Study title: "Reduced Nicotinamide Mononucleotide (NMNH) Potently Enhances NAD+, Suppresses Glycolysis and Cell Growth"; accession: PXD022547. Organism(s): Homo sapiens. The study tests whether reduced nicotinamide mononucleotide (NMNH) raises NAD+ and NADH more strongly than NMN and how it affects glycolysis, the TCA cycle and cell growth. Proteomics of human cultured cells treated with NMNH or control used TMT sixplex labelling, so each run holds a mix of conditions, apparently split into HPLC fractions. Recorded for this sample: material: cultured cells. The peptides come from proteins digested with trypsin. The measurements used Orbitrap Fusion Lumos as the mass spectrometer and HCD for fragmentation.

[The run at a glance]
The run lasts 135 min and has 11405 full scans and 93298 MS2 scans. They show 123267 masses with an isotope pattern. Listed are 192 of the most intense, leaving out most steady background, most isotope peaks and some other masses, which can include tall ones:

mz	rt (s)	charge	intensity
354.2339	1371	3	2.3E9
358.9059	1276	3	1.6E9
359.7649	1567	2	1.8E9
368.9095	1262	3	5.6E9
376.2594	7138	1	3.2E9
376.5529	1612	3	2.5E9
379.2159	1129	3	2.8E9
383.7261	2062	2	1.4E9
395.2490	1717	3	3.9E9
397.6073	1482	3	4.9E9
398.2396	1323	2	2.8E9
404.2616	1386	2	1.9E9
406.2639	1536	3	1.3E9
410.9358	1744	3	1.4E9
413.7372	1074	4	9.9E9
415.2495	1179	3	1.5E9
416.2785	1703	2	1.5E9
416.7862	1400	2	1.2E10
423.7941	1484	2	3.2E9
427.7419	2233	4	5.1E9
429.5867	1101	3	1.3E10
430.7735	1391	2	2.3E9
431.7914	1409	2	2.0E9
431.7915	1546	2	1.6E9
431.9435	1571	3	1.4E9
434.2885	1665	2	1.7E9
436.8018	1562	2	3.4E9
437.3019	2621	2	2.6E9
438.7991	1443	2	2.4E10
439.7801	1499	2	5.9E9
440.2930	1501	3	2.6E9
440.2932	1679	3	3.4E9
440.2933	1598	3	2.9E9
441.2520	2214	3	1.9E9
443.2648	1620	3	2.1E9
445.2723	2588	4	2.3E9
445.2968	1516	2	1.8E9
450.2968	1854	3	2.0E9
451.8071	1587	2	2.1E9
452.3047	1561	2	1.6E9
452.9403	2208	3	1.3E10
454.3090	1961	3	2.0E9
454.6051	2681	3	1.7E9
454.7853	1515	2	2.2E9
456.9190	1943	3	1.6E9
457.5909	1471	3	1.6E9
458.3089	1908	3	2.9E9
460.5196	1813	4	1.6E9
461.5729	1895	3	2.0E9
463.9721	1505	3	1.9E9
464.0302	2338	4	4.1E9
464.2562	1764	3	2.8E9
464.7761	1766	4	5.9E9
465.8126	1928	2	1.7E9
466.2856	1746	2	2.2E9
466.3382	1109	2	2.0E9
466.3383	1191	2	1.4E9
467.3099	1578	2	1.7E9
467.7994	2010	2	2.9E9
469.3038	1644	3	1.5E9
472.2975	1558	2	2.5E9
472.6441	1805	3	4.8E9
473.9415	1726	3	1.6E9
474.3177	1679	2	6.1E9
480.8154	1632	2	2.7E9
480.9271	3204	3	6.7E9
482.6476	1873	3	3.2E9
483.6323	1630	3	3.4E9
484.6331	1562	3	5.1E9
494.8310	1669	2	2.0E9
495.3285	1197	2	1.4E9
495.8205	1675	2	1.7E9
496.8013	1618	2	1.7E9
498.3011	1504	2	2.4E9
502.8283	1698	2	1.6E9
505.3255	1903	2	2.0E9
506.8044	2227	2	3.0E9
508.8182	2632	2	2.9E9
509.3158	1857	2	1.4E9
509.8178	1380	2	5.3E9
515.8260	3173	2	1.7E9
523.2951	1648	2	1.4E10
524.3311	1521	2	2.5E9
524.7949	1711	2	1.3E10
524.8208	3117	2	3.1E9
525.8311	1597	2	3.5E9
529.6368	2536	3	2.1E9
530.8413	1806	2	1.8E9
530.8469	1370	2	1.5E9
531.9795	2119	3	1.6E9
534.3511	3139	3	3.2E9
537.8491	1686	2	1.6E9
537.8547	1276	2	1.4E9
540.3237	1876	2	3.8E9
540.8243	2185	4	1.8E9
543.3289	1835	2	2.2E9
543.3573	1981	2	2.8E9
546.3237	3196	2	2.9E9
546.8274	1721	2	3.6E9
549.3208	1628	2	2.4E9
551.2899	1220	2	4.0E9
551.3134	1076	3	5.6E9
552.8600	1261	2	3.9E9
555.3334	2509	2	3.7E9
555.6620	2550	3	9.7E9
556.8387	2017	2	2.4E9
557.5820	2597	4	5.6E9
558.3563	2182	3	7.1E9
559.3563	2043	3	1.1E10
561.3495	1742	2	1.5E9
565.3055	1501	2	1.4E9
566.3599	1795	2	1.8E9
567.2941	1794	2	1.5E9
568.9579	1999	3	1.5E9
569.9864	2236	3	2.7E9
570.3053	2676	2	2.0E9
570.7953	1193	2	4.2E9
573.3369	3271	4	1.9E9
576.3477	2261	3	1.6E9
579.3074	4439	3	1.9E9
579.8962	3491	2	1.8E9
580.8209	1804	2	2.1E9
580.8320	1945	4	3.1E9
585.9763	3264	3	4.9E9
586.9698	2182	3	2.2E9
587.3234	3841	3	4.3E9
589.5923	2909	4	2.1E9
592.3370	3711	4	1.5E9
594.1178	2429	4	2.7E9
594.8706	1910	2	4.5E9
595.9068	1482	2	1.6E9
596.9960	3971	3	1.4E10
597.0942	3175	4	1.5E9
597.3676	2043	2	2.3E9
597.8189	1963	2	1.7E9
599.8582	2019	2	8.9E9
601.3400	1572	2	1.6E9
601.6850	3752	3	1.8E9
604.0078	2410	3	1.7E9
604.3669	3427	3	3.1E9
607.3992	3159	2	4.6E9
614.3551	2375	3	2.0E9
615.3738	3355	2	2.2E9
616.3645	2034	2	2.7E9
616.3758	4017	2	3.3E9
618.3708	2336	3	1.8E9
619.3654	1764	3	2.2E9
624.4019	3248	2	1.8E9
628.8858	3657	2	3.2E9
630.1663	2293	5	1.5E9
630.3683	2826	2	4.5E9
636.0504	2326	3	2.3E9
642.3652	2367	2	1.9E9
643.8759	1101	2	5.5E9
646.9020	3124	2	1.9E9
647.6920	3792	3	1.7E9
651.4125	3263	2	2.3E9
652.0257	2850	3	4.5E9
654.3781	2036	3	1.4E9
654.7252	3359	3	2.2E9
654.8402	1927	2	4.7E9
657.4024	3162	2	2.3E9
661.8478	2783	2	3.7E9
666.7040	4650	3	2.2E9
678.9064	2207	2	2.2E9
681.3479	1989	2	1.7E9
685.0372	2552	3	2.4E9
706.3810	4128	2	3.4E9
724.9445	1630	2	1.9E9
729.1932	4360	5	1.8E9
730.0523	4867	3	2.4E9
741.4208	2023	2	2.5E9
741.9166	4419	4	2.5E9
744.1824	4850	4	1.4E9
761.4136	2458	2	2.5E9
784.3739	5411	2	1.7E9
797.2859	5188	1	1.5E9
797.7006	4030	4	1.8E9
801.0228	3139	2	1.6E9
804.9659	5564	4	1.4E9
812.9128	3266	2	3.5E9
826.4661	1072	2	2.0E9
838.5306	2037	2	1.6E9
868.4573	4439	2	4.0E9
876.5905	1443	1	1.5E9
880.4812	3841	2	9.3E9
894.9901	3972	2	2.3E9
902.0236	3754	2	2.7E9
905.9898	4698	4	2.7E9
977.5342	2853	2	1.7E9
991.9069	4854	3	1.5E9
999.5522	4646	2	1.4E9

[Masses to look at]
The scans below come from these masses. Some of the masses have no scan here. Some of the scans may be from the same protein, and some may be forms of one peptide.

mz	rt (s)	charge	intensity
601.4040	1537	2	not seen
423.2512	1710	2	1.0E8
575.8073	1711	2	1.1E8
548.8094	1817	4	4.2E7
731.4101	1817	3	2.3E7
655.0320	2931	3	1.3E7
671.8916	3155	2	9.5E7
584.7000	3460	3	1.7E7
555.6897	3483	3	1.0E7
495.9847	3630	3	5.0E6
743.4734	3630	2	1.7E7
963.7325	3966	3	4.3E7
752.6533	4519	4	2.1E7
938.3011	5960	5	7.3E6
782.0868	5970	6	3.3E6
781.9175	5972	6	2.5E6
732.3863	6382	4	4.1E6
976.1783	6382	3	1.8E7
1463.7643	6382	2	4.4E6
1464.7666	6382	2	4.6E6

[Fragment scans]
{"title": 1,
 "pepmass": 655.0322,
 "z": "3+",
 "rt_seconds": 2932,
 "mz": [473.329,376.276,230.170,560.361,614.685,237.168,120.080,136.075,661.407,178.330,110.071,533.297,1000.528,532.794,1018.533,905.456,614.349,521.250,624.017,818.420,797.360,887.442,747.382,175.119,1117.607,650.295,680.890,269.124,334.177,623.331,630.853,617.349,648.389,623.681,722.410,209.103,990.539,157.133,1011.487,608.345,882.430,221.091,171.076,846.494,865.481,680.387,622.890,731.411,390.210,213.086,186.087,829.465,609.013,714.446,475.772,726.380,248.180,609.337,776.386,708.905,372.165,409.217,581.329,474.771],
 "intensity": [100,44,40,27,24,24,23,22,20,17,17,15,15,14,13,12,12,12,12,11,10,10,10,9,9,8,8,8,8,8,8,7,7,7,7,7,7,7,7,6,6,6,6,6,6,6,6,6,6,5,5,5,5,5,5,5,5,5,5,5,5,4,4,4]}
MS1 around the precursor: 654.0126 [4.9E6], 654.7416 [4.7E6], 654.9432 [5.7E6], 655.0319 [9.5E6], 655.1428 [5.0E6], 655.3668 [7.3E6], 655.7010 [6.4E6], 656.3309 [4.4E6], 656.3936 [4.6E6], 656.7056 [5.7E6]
Hits:
1. YGLIYHASLVGQTSPK[+229.1629] (confidence 0.99)
Peak annotations: 376.276: y1 | 473.329: y2 | 237.168: y2^2 | 560.361: y3 | 661.407: y4 | 846.494: y6 | 221.091: b2 | 334.177: b3 | 747.382: b6 | 818.420: b7 | 905.456: b8 | 1018.533: b9 | 1117.607: b10 | 829.465: y6-17 | 887.442: b8-18 | 1000.528: b9-18 | 990.539: a9 | 186.087: internal GQ | 209.103: internal HA | 372.165: internal YHA | 409.217: internal HASL | 110.071: imm. H | 136.075: imm. Y | 230.170: tag ion

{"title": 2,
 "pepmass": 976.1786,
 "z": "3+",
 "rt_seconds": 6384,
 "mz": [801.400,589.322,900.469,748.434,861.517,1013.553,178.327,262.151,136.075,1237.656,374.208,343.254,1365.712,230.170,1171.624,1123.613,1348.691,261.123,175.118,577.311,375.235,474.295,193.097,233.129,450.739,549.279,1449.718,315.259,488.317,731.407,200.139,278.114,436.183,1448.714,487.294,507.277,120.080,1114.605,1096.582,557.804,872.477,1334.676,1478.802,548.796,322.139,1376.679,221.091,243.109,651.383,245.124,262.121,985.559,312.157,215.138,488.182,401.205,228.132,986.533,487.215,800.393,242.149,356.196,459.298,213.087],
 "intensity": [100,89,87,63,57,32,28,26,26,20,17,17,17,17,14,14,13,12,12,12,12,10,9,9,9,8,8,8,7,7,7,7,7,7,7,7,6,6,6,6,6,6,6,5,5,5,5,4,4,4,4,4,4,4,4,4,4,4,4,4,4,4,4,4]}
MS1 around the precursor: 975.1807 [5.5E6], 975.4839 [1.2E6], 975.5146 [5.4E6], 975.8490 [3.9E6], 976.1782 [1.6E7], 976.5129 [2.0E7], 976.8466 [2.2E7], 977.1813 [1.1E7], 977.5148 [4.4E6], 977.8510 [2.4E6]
Hits:
1. [+229.1629]-IMDPDVITGYNIQNFDLPYLISR (confidence 0.99)
Peak annotations: 175.118: y1 | 262.151: y2 | 375.235: y3 | 488.317: y4 | 651.383: y5 | 748.434: y6 | 861.517: y7 | 1123.613: y9 | 1237.656: y10 | 1365.712: y11 | 1478.802: y12 | 343.254: b1 | 474.295: b2 | 589.322: b3 | 801.400: b5 | 900.469: b6 | 1013.553: b7 | 1114.605: b8 | 1171.624: b9 | 1334.676: b10 | 1448.714: b11 | 245.124: y2-17 | 731.407: y6-17 | 1348.691: y11-17 | 1096.582: b8-18 | 315.259: a1 | 872.477: a6 | 985.559: a7 | 193.097: internal GY-28 | 200.139: internal NI-28 | 213.087: internal DP | 215.138: internal IT | 221.091: internal GY | 228.132: internal NI | 233.129: internal PY-28 | 242.149: internal IQ | 243.109: internal QN | 261.123: internal PY | 262.121: internal NF | 278.114: internal YN | 312.157: internal PDV | 322.139: internal TGY | 374.208: internal LPY | 436.183: internal TGYN | 487.294: internal LPYL | 120.080: imm. F | 136.075: imm. Y | 230.170: tag ion | 1449.718: b11 M+1

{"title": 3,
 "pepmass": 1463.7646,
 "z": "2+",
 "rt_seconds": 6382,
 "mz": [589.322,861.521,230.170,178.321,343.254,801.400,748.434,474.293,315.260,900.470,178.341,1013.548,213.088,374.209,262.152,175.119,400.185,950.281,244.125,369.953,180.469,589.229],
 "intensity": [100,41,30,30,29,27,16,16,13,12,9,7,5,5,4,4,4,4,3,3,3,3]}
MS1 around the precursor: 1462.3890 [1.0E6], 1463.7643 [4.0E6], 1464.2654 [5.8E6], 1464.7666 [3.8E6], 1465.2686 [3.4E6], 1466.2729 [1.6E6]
Same neutral mass as scan 2, in a different charge state and at about the same time. Shared peaks include that scan's b3, b5, b6, b7, y1, y2, y6 and y7.
Hits:
1. [+229.1629]-IMDPDVITGYNIQNFDLPYLISR (confidence 0.90)
Peak annotations: 175.119: y1 | 262.152: y2 | 748.434: y6 | 861.521: y7 | 343.254: b1 | 474.293: b2 | 589.322: b3 | 801.400: b5 | 900.470: b6 | 1013.548: b7 | 315.260: a1 | 213.088: internal DP | 374.209: internal LPY | 230.170: tag ion

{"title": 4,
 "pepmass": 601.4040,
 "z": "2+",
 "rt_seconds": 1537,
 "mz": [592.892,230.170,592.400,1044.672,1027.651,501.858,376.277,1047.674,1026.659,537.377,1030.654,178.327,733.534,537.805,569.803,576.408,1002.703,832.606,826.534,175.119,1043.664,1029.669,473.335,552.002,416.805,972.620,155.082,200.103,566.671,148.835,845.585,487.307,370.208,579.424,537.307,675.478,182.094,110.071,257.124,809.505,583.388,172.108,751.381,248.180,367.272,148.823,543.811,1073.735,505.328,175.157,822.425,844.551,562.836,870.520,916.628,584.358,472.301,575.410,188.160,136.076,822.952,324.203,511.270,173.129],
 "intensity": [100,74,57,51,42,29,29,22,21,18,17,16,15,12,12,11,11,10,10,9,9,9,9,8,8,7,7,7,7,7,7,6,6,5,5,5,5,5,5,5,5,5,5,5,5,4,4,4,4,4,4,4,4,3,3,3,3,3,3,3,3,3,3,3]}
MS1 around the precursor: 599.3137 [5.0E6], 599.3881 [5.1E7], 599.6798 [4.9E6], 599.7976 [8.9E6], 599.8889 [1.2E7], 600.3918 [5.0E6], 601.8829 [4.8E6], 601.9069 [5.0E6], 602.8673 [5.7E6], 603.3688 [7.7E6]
Hits:
1. QAGLVK[+229.1629]K[+229.1629] (confidence 0.98)
Peak annotations: 376.277: y1 | 733.534: y2 | 832.606: y3 | 1002.703: y5 | 501.858: y5^2 | 1073.735: y6 | 537.377: y6^2 | 200.103: b2 | 257.124: b3 | 370.208: b4 | 826.534: b6 | 182.094: b2-18 | 809.505: b6-17 | 172.108: a2 | 592.400: precursor-18^2 | 592.892: precursor-17^2 | 230.170: tag ion

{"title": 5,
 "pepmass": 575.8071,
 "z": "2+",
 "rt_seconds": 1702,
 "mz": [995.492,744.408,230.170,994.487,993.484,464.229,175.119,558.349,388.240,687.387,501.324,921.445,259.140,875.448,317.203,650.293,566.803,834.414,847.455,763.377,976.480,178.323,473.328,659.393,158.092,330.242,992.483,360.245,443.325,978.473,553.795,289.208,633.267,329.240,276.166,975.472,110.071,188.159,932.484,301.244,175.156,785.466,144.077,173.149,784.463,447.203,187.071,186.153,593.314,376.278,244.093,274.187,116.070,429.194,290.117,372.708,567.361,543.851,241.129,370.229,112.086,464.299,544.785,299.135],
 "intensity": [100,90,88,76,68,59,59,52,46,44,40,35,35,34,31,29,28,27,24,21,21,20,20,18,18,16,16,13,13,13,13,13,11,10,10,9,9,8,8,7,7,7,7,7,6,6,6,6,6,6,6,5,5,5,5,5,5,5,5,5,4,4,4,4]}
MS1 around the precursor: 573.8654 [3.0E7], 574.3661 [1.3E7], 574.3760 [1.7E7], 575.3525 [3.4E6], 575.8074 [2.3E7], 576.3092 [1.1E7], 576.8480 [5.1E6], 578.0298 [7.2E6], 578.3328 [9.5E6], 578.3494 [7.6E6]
Hits:
1. [+229.1629]-SAIGEGMTR (confidence 0.99)
Peak annotations: 175.119: y1 | 276.166: y2 | 464.229: y4 | 650.293: y6 | 763.377: y7 | 834.414: y8 | 317.203: b1 | 388.240: b2 | 501.324: b3 | 558.349: b4 | 687.387: b5 | 744.408: b6 | 875.448: b7 | 158.092: y1-17 | 259.140: y2-17 | 447.203: y4-17 | 633.267: y6-17 | 370.229: b2-18 | 289.208: a1 | 360.245: a2 | 473.328: a3 | 659.393: a5 | 847.455: a7 | 566.803: precursor-18^2 | 187.071: internal GE | 244.093: internal GEG | 290.117: internal GMT | 112.086: imm. R-17 | 230.170: tag ion

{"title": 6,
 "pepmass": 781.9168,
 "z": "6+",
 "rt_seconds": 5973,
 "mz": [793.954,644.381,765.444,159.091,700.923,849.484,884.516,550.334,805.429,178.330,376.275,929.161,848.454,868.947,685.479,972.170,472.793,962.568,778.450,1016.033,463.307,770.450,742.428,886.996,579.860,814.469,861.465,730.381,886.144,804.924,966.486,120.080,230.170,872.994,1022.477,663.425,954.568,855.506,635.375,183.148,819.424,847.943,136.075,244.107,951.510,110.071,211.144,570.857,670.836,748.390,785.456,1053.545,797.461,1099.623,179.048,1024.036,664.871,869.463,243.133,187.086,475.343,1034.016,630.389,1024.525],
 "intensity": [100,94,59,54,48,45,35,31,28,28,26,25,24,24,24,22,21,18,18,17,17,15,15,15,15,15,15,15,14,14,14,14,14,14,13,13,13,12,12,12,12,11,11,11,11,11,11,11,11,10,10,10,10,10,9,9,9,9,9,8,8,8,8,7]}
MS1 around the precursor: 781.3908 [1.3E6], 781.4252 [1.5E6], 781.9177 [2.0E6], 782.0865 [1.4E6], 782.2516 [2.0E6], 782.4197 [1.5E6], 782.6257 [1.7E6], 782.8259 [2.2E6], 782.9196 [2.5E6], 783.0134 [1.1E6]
Hits:
1. [+229.1629]-K[+229.1629]IEDLTELEGWEELEDNEK[+229.1629]EQITQHIADLSSK[+229.1629] (confidence 0.99)
Peak annotations: 376.275: y1 | 463.307: y2 | 550.334: y3 | 663.425: y4 | 778.450: y5 | 849.484: y6 | 962.568: y7 | 1099.623: y8 | 664.871: y10^2 | 805.429: y17^3 | 848.454: y18^3 | 886.144: y19^3 | 929.161: y20^3 | 972.170: y21^3 | 472.793: b4^2 | 579.860: b6^2 | 644.381: b7^2 | 700.923: b8^2 | 765.444: b9^2 | 793.954: b10^2 | 886.996: b11^2 | 951.510: b12^2 | 1016.033: b13^2 | 570.857: b6-18^2 | 635.375: b7-18^2 | 243.133: internal IE | 244.107: internal GW | 110.071: imm. H | 159.091: imm. W | 230.170: tag ion

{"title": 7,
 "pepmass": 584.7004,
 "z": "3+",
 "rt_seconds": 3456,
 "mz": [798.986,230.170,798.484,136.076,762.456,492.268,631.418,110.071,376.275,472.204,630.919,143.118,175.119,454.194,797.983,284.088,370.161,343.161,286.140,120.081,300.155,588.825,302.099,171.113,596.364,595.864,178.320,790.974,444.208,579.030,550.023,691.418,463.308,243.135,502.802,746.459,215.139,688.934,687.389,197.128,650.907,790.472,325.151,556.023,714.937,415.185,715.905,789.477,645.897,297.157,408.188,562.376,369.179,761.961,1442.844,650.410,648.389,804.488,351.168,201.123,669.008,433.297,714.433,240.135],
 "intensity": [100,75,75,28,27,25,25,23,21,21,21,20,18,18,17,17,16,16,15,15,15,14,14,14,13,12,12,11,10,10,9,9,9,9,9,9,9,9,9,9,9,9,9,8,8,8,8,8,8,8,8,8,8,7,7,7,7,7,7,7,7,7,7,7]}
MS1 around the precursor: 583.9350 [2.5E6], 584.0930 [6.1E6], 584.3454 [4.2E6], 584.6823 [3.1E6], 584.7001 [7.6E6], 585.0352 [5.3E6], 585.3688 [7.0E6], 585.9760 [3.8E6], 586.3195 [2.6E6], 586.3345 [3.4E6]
Hits:
1. [+229.1629]-FDVK[+229.1629]IEVK[+229.1629]S (confidence 0.90)
Peak annotations: 463.308: y2 | 562.376: y3 | 691.418: y4 | 630.919: y7^2 | 492.268: b2 | 595.864: b6^2 | 579.030: precursor-17^3 | 120.081: imm. F | 230.170: tag ion | 596.364: b6^2 M+1 | 631.418: y7^2 M+1

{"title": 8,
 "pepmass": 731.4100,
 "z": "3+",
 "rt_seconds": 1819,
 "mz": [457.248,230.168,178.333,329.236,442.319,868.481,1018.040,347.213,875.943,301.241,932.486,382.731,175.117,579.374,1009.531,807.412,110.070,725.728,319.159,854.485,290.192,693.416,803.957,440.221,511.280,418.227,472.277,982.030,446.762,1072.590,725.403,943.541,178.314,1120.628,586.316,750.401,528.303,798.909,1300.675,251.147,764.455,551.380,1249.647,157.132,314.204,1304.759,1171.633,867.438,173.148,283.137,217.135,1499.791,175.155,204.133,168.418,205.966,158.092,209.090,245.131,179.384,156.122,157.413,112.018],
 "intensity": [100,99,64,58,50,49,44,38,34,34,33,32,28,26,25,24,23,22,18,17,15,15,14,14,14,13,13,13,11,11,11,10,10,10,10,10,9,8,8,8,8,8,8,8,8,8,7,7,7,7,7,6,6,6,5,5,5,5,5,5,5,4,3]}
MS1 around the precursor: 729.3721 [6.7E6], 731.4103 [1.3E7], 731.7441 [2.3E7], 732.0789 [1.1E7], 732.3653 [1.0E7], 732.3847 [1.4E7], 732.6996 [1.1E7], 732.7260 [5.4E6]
Hits:
1. [+229.1629]-VLHNAQEVEK[+229.1629]EPGQR (confidence 0.99)
Peak annotations: 175.117: y1 | 457.248: y4 | 943.541: y6 | 472.277: y6^2 | 1072.590: y7 | 1171.633: y8 | 1300.675: y9 | 1499.791: y11 | 750.401: y11^2 | 807.412: y12^2 | 875.943: y13^2 | 932.486: y14^2 | 329.236: b1 | 442.319: b2 | 579.374: b3 | 290.192: b3^2 | 693.416: b4 | 347.213: b4^2 | 764.455: b5 | 382.731: b5^2 | 446.762: b6^2 | 511.280: b7^2 | 1120.628: b8 | 1249.647: b9 | 803.957: b10^2 | 868.481: b11^2 | 1009.531: b14^2 | 158.092: y1-17 | 440.221: y4-17 | 798.909: y12-17^2 | 867.438: y13-17^2 | 301.241: a1 | 551.380: a3 | 725.403: precursor-18^3 | 725.728: precursor-17^3 | 251.147: internal LH | 283.137: internal PGQ | 110.070: imm. H | 230.168: tag ion

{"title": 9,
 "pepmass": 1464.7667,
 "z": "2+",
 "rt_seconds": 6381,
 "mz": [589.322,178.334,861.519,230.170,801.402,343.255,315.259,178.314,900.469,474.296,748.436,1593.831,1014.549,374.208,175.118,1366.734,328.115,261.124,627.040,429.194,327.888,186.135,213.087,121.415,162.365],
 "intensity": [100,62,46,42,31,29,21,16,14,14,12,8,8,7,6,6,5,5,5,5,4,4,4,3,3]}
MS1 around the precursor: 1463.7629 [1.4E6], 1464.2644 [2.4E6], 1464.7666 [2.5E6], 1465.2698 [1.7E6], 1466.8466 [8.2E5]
Hits:
1. [+229.1629]-IMDPDVITGYNIQNFDLPYLISR at M+2 (confidence 0.90)
Peak annotations: 175.118: y1 | 748.436: y6 | 861.519: y7 | 343.255: b1 | 474.296: b2 | 589.322: b3 | 801.402: b5 | 900.469: b6 | 315.259: a1 | 213.087: internal DP | 261.124: internal PY | 328.115: internal DPD | 374.208: internal LPY | 230.170: tag ion

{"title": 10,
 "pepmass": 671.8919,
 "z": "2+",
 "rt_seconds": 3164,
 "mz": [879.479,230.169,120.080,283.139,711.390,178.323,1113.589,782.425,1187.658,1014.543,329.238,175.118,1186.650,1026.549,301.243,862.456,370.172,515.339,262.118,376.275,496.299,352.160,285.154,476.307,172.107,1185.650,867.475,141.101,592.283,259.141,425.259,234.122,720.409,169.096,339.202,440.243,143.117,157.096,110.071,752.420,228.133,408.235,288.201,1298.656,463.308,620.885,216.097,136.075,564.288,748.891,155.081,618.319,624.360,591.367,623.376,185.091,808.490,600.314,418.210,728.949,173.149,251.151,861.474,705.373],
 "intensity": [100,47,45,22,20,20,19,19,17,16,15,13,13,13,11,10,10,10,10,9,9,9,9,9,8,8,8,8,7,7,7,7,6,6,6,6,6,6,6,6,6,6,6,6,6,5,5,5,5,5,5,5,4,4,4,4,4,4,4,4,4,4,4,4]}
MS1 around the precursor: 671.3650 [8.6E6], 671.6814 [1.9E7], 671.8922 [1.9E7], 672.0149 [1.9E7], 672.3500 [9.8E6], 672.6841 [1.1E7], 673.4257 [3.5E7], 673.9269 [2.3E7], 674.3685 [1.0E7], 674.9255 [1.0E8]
Hits:
1. [+229.1629]-VFFEQSK[+229.1629] (confidence 0.99)
Peak annotations: 376.275: y1 | 463.308: y2 | 591.367: y3 | 720.409: y4 | 867.475: y5 | 1014.543: y6 | 329.238: b1 | 476.307: b2 | 623.376: b3 | 752.420: b4 | 862.456: b5-18 | 301.243: a1 | 120.080: imm. F | 230.169: tag ion

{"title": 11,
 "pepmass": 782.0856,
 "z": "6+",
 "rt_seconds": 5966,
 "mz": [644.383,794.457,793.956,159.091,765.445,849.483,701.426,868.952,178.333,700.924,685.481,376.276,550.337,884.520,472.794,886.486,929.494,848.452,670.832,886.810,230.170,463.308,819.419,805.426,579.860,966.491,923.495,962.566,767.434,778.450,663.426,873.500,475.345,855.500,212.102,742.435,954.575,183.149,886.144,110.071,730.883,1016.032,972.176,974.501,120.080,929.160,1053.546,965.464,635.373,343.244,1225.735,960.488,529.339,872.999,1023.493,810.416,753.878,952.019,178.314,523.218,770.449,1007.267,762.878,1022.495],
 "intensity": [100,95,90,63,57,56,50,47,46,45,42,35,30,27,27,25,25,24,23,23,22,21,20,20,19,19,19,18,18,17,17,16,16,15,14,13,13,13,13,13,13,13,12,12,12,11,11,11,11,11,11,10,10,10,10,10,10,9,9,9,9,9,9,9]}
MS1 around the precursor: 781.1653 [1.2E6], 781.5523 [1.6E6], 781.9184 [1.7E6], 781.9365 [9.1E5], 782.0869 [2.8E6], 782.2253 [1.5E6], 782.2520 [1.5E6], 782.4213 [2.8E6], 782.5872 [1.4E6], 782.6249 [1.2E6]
Hits:
1. [+229.1629]-K[+229.1629]IEDLTELEGWEELEDNEK[+229.1629]EQITQHIADLSSK[+229.1629] at M+1 (confidence 0.95)
Peak annotations: 376.276: y1 | 463.308: y2 | 550.337: y3 | 663.426: y4 | 778.450: y5 | 849.483: y6 | 962.566: y7 | 805.426: y17^3 | 848.452: y18^3 | 886.144: y19^3 | 929.160: y20^3 | 972.176: y21^3 | 472.794: b4^2 | 529.339: b5^2 | 579.860: b6^2 | 644.383: b7^2 | 700.924: b8^2 | 765.445: b9^2 | 793.956: b10^2 | 1016.032: b13^2 | 635.373: b7-18^2 | 110.071: imm. H | 159.091: imm. W | 230.170: tag ion | 701.426: b8^2 M+1 | 794.457: b10^2 M+1 | 886.486: y19^3 M+1 | 929.494: y20^3 M+1

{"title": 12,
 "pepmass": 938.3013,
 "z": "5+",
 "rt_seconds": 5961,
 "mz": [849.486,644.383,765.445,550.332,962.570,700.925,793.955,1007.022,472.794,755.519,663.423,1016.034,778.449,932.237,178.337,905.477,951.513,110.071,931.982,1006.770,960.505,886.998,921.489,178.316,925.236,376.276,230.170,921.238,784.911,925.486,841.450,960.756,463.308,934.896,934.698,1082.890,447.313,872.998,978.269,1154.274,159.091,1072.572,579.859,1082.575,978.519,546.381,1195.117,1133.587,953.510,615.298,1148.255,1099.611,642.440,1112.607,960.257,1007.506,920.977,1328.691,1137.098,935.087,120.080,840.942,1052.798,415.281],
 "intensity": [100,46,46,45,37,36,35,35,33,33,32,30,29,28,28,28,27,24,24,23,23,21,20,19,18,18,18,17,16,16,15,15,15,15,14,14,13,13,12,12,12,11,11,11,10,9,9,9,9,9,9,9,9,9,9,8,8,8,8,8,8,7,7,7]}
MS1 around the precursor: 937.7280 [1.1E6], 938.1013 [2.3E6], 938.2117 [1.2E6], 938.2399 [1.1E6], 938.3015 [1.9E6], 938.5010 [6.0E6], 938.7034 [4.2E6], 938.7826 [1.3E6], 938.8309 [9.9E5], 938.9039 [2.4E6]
Hits:
1. [+229.1629]-K[+229.1629]IEDLTELEGWEELEDNEK[+229.1629]EQITQHIADLSSK[+229.1629] at M+1 (confidence 0.98)
Peak annotations: 376.276: y1 | 463.308: y2 | 550.332: y3 | 663.423: y4 | 778.449: y5 | 849.486: y6 | 962.570: y7 | 415.281: b3^2 | 472.794: b4^2 | 579.859: b6^2 | 644.383: b7^2 | 700.925: b8^2 | 765.445: b9^2 | 793.955: b10^2 | 886.998: b11^2 | 951.513: b12^2 | 1016.034: b13^2 | 1072.572: b14^2 | 1137.098: b15^2 | 841.450: y13-17^2 | 1007.022: b13-18^2 | 934.698: precursor-17^5 | 110.071: imm. H | 159.091: imm. W | 230.170: tag ion | 934.896: precursor-17^5 M+1

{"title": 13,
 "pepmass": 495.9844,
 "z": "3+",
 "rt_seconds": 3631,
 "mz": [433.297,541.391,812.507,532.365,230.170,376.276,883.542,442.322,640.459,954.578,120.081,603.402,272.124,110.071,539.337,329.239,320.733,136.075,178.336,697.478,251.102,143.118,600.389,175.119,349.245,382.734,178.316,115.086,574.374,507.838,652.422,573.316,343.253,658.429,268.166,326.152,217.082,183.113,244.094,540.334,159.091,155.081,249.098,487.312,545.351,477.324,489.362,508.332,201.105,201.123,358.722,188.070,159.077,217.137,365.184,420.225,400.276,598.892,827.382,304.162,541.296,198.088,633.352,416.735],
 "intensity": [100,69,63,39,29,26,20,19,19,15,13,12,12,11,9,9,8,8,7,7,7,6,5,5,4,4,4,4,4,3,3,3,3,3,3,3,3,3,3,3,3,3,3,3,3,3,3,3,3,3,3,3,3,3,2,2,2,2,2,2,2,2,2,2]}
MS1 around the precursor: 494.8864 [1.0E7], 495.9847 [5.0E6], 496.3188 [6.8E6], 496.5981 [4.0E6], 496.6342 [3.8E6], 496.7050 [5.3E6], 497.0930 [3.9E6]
Hits:
1. [+229.1629]-VLVVGDAAVGK[+229.1629] (confidence 0.99)
Peak annotations: 376.276: y1 | 433.297: y2 | 532.365: y3 | 603.402: y4 | 329.239: b1 | 442.322: b2 | 541.391: b3 | 640.459: b4 | 697.478: b5 | 812.507: b6 | 883.542: b7 | 954.578: b8 | 244.094: internal GDA | 272.124: internal VGD | 230.170: tag ion

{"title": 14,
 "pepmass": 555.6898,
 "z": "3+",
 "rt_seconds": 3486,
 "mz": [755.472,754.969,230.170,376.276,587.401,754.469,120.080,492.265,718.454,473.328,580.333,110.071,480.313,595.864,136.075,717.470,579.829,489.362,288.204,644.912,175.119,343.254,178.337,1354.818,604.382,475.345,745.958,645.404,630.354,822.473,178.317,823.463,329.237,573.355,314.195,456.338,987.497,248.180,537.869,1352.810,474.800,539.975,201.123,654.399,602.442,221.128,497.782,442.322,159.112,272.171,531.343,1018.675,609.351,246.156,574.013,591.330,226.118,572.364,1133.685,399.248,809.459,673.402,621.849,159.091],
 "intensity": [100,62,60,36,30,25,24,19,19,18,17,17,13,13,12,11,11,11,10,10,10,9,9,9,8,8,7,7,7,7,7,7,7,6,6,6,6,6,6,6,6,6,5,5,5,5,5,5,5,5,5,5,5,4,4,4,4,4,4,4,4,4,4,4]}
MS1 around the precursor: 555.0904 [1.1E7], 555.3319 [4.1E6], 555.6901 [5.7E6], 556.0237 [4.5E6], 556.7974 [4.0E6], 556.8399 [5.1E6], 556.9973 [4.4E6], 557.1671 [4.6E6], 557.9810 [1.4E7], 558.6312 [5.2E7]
Against scan 7, the neutral mass is about 87.03 Da lighter. The peaks in common include scan 7's b2 and b6^2. Moved by the same mass, divided by the ion's charge: scan 7's y2 to 376.276 (y1 here), y3 to 475.345 (y2 here), y4 to 604.382 (y3 here), y7^2 to 587.401 (y6^2 here).
Hits:
1. [+229.1629]-FDVK[+229.1629]IEVK[+229.1629] (confidence 0.99)
Peak annotations: 376.276: y1 | 475.345: y2 | 604.382: y3 | 717.470: y4 | 537.869: y5^2 | 587.401: y6^2 | 644.912: y7^2 | 492.265: b2 | 591.330: b3 | 474.800: b4^2 | 531.343: b5^2 | 595.864: b6^2 | 645.404: b7^2 | 572.364: internal DVK[+229.1629] | 120.080: imm. F | 230.170: tag ion

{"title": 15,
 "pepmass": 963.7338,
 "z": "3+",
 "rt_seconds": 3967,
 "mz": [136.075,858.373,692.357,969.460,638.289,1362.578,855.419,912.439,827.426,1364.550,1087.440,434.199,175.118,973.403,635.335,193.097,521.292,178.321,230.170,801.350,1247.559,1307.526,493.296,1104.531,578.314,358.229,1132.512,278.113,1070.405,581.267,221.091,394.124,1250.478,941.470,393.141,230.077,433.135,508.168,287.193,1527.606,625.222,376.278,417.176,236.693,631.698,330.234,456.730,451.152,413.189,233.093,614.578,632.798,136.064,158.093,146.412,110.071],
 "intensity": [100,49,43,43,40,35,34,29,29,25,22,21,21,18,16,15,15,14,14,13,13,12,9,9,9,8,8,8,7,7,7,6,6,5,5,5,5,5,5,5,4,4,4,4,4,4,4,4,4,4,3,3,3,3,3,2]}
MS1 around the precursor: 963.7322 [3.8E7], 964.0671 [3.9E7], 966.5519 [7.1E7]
Hits:
1. [+229.1629]-GAYGGGYGGYDDYGGYNDGYGFGSDR (confidence 0.99)
Peak annotations: 175.118: y1 | 434.199: y4 | 581.267: y5 | 638.289: y6 | 801.350: y7 | 858.373: y8 | 973.403: y9 | 1087.440: y10 | 1307.526: y12 | 1364.550: y13 | 1527.606: y14 | 287.193: b1 | 358.229: b2 | 521.292: b3 | 578.314: b4 | 635.335: b5 | 692.357: b6 | 855.419: b7 | 912.439: b8 | 969.460: b9 | 1247.559: b11 | 1362.578: b12 | 158.093: y1-17 | 417.176: y4-17 | 330.234: a2 | 493.296: a3 | 827.426: a7 | 941.470: a9 | 193.097: internal YG-28 | 221.091: internal YG | 230.077: internal ND | 278.113: internal YN | 393.141: internal YND | 394.124: internal YDD | 136.075: imm. Y | 230.170: tag ion

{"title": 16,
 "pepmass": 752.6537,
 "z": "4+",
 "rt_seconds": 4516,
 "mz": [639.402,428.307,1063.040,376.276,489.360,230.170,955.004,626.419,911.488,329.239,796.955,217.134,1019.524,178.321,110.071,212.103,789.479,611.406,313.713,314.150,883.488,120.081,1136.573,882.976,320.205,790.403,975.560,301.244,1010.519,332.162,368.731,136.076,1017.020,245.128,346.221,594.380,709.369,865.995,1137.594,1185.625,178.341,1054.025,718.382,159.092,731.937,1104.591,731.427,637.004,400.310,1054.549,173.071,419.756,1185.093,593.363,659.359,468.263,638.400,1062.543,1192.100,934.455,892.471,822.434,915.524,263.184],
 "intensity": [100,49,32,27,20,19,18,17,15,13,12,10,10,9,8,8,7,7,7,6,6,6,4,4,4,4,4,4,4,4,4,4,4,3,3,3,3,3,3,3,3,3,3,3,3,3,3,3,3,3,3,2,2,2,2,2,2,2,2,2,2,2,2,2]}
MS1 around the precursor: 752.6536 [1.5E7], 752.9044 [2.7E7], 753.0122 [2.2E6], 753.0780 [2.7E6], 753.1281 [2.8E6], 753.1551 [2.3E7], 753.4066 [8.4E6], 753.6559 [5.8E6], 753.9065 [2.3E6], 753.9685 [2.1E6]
Hits:
1. [+229.1629]-VVPNPFSESGGDMK[+229.1629]EWYHIK[+229.1629] (confidence 0.99)
Peak annotations: 376.276: y1 | 489.360: y2 | 626.419: y3 | 313.713: y3^2 | 789.479: y4 | 975.560: y5 | 1104.591: y6 | 731.427: y7^2 | 796.955: y8^2 | 882.976: y10^2 | 911.488: y11^2 | 955.004: y12^2 | 637.004: y12^3 | 1019.524: y13^2 | 1063.040: y14^2 | 1136.573: y15^2 | 1185.093: y16^2 | 790.403: y16^3 | 329.239: b1 | 428.307: b2 | 639.402: b4 | 1017.020: b15^2 | 1010.519: y13-18^2 | 1054.025: y14-18^2 | 301.244: a1 | 400.310: a2 | 611.406: a4 | 212.103: internal PN | 217.134: internal PF-28 | 245.128: internal PF | 314.150: internal PFS-18 | 332.162: internal PFS | 110.071: imm. H | 120.081: imm. F | 136.076: imm. Y | 159.092: imm. W | 230.170: tag ion

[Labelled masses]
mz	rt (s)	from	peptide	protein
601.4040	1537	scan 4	QAGLVK[+229.1629]K[+229.1629]	ATP6V1B2 (or a close relative)
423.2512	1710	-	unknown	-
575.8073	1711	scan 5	[+229.1629]-SAIGEGMTR	ATP6V1B2 (or a close relative)
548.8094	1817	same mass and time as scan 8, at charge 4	[+229.1629]-VLHNAQEVEK[+229.1629]EPGQR	LIG3
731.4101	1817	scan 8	[+229.1629]-VLHNAQEVEK[+229.1629]EPGQR	LIG3
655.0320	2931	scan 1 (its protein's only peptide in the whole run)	YGLIYHASLVGQTSPK[+229.1629]	NOP58 (rests on one peptide)
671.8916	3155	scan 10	[+229.1629]-VFFEQSK[+229.1629]	LIG3
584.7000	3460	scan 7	[+229.1629]-FDVK[+229.1629]IEVK[+229.1629]S	ATP1B1
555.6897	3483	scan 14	[+229.1629]-FDVK[+229.1629]IEVK[+229.1629]	ATP1B1
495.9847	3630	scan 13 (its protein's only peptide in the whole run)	[+229.1629]-VLVVGDAAVGK[+229.1629]	RAB29 (rests on one peptide)
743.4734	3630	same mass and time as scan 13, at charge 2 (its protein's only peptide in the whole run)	[+229.1629]-VLVVGDAAVGK[+229.1629]	RAB29 (rests on one peptide)
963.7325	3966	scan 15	[+229.1629]-GAYGGGYGGYDDYGGYNDGYGFGSDR	HNRNPH2
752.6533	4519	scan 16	[+229.1629]-VVPNPFSESGGDMK[+229.1629]EWYHIK[+229.1629]	LIG3
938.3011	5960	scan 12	[+229.1629]-K[+229.1629]IEDLTELEGWEELEDNEK[+229.1629]EQITQHIADLSSK[+229.1629] at M+1	LIG3
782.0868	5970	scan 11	[+229.1629]-K[+229.1629]IEDLTELEGWEELEDNEK[+229.1629]EQITQHIADLSSK[+229.1629] at M+1	LIG3
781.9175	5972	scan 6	[+229.1629]-K[+229.1629]IEDLTELEGWEELEDNEK[+229.1629]EQITQHIADLSSK[+229.1629]	LIG3
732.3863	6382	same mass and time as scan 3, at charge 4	[+229.1629]-IMDPDVITGYNIQNFDLPYLISR	POLD1
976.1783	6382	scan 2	[+229.1629]-IMDPDVITGYNIQNFDLPYLISR	POLD1
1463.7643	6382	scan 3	[+229.1629]-IMDPDVITGYNIQNFDLPYLISR	POLD1
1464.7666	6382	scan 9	[+229.1629]-IMDPDVITGYNIQNFDLPYLISR at M+2	POLD1

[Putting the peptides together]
- Scans 4 and 5: 2 peptides of V-type proton ATPase subunit B, brain isoform (ATP6V1B2, P21281). These scans cover residues 209-215 and 404-412 of its 511 residues. Each could also come from a close relative.
- Scans 6, 8, 10, 11, 12 and 16: 4 peptides of DNA ligase 3 (LIG3, P49916). These scans cover residues 122-141, 156-187, 356-362 and 454-468 of its 1009 residues.
- Scans 7 and 14: 2 peptides of Sodium/potassium-transporting ATPase subunit beta-1 (ATP1B1, P05026). These scans cover residues 295-303 of its 303 residues.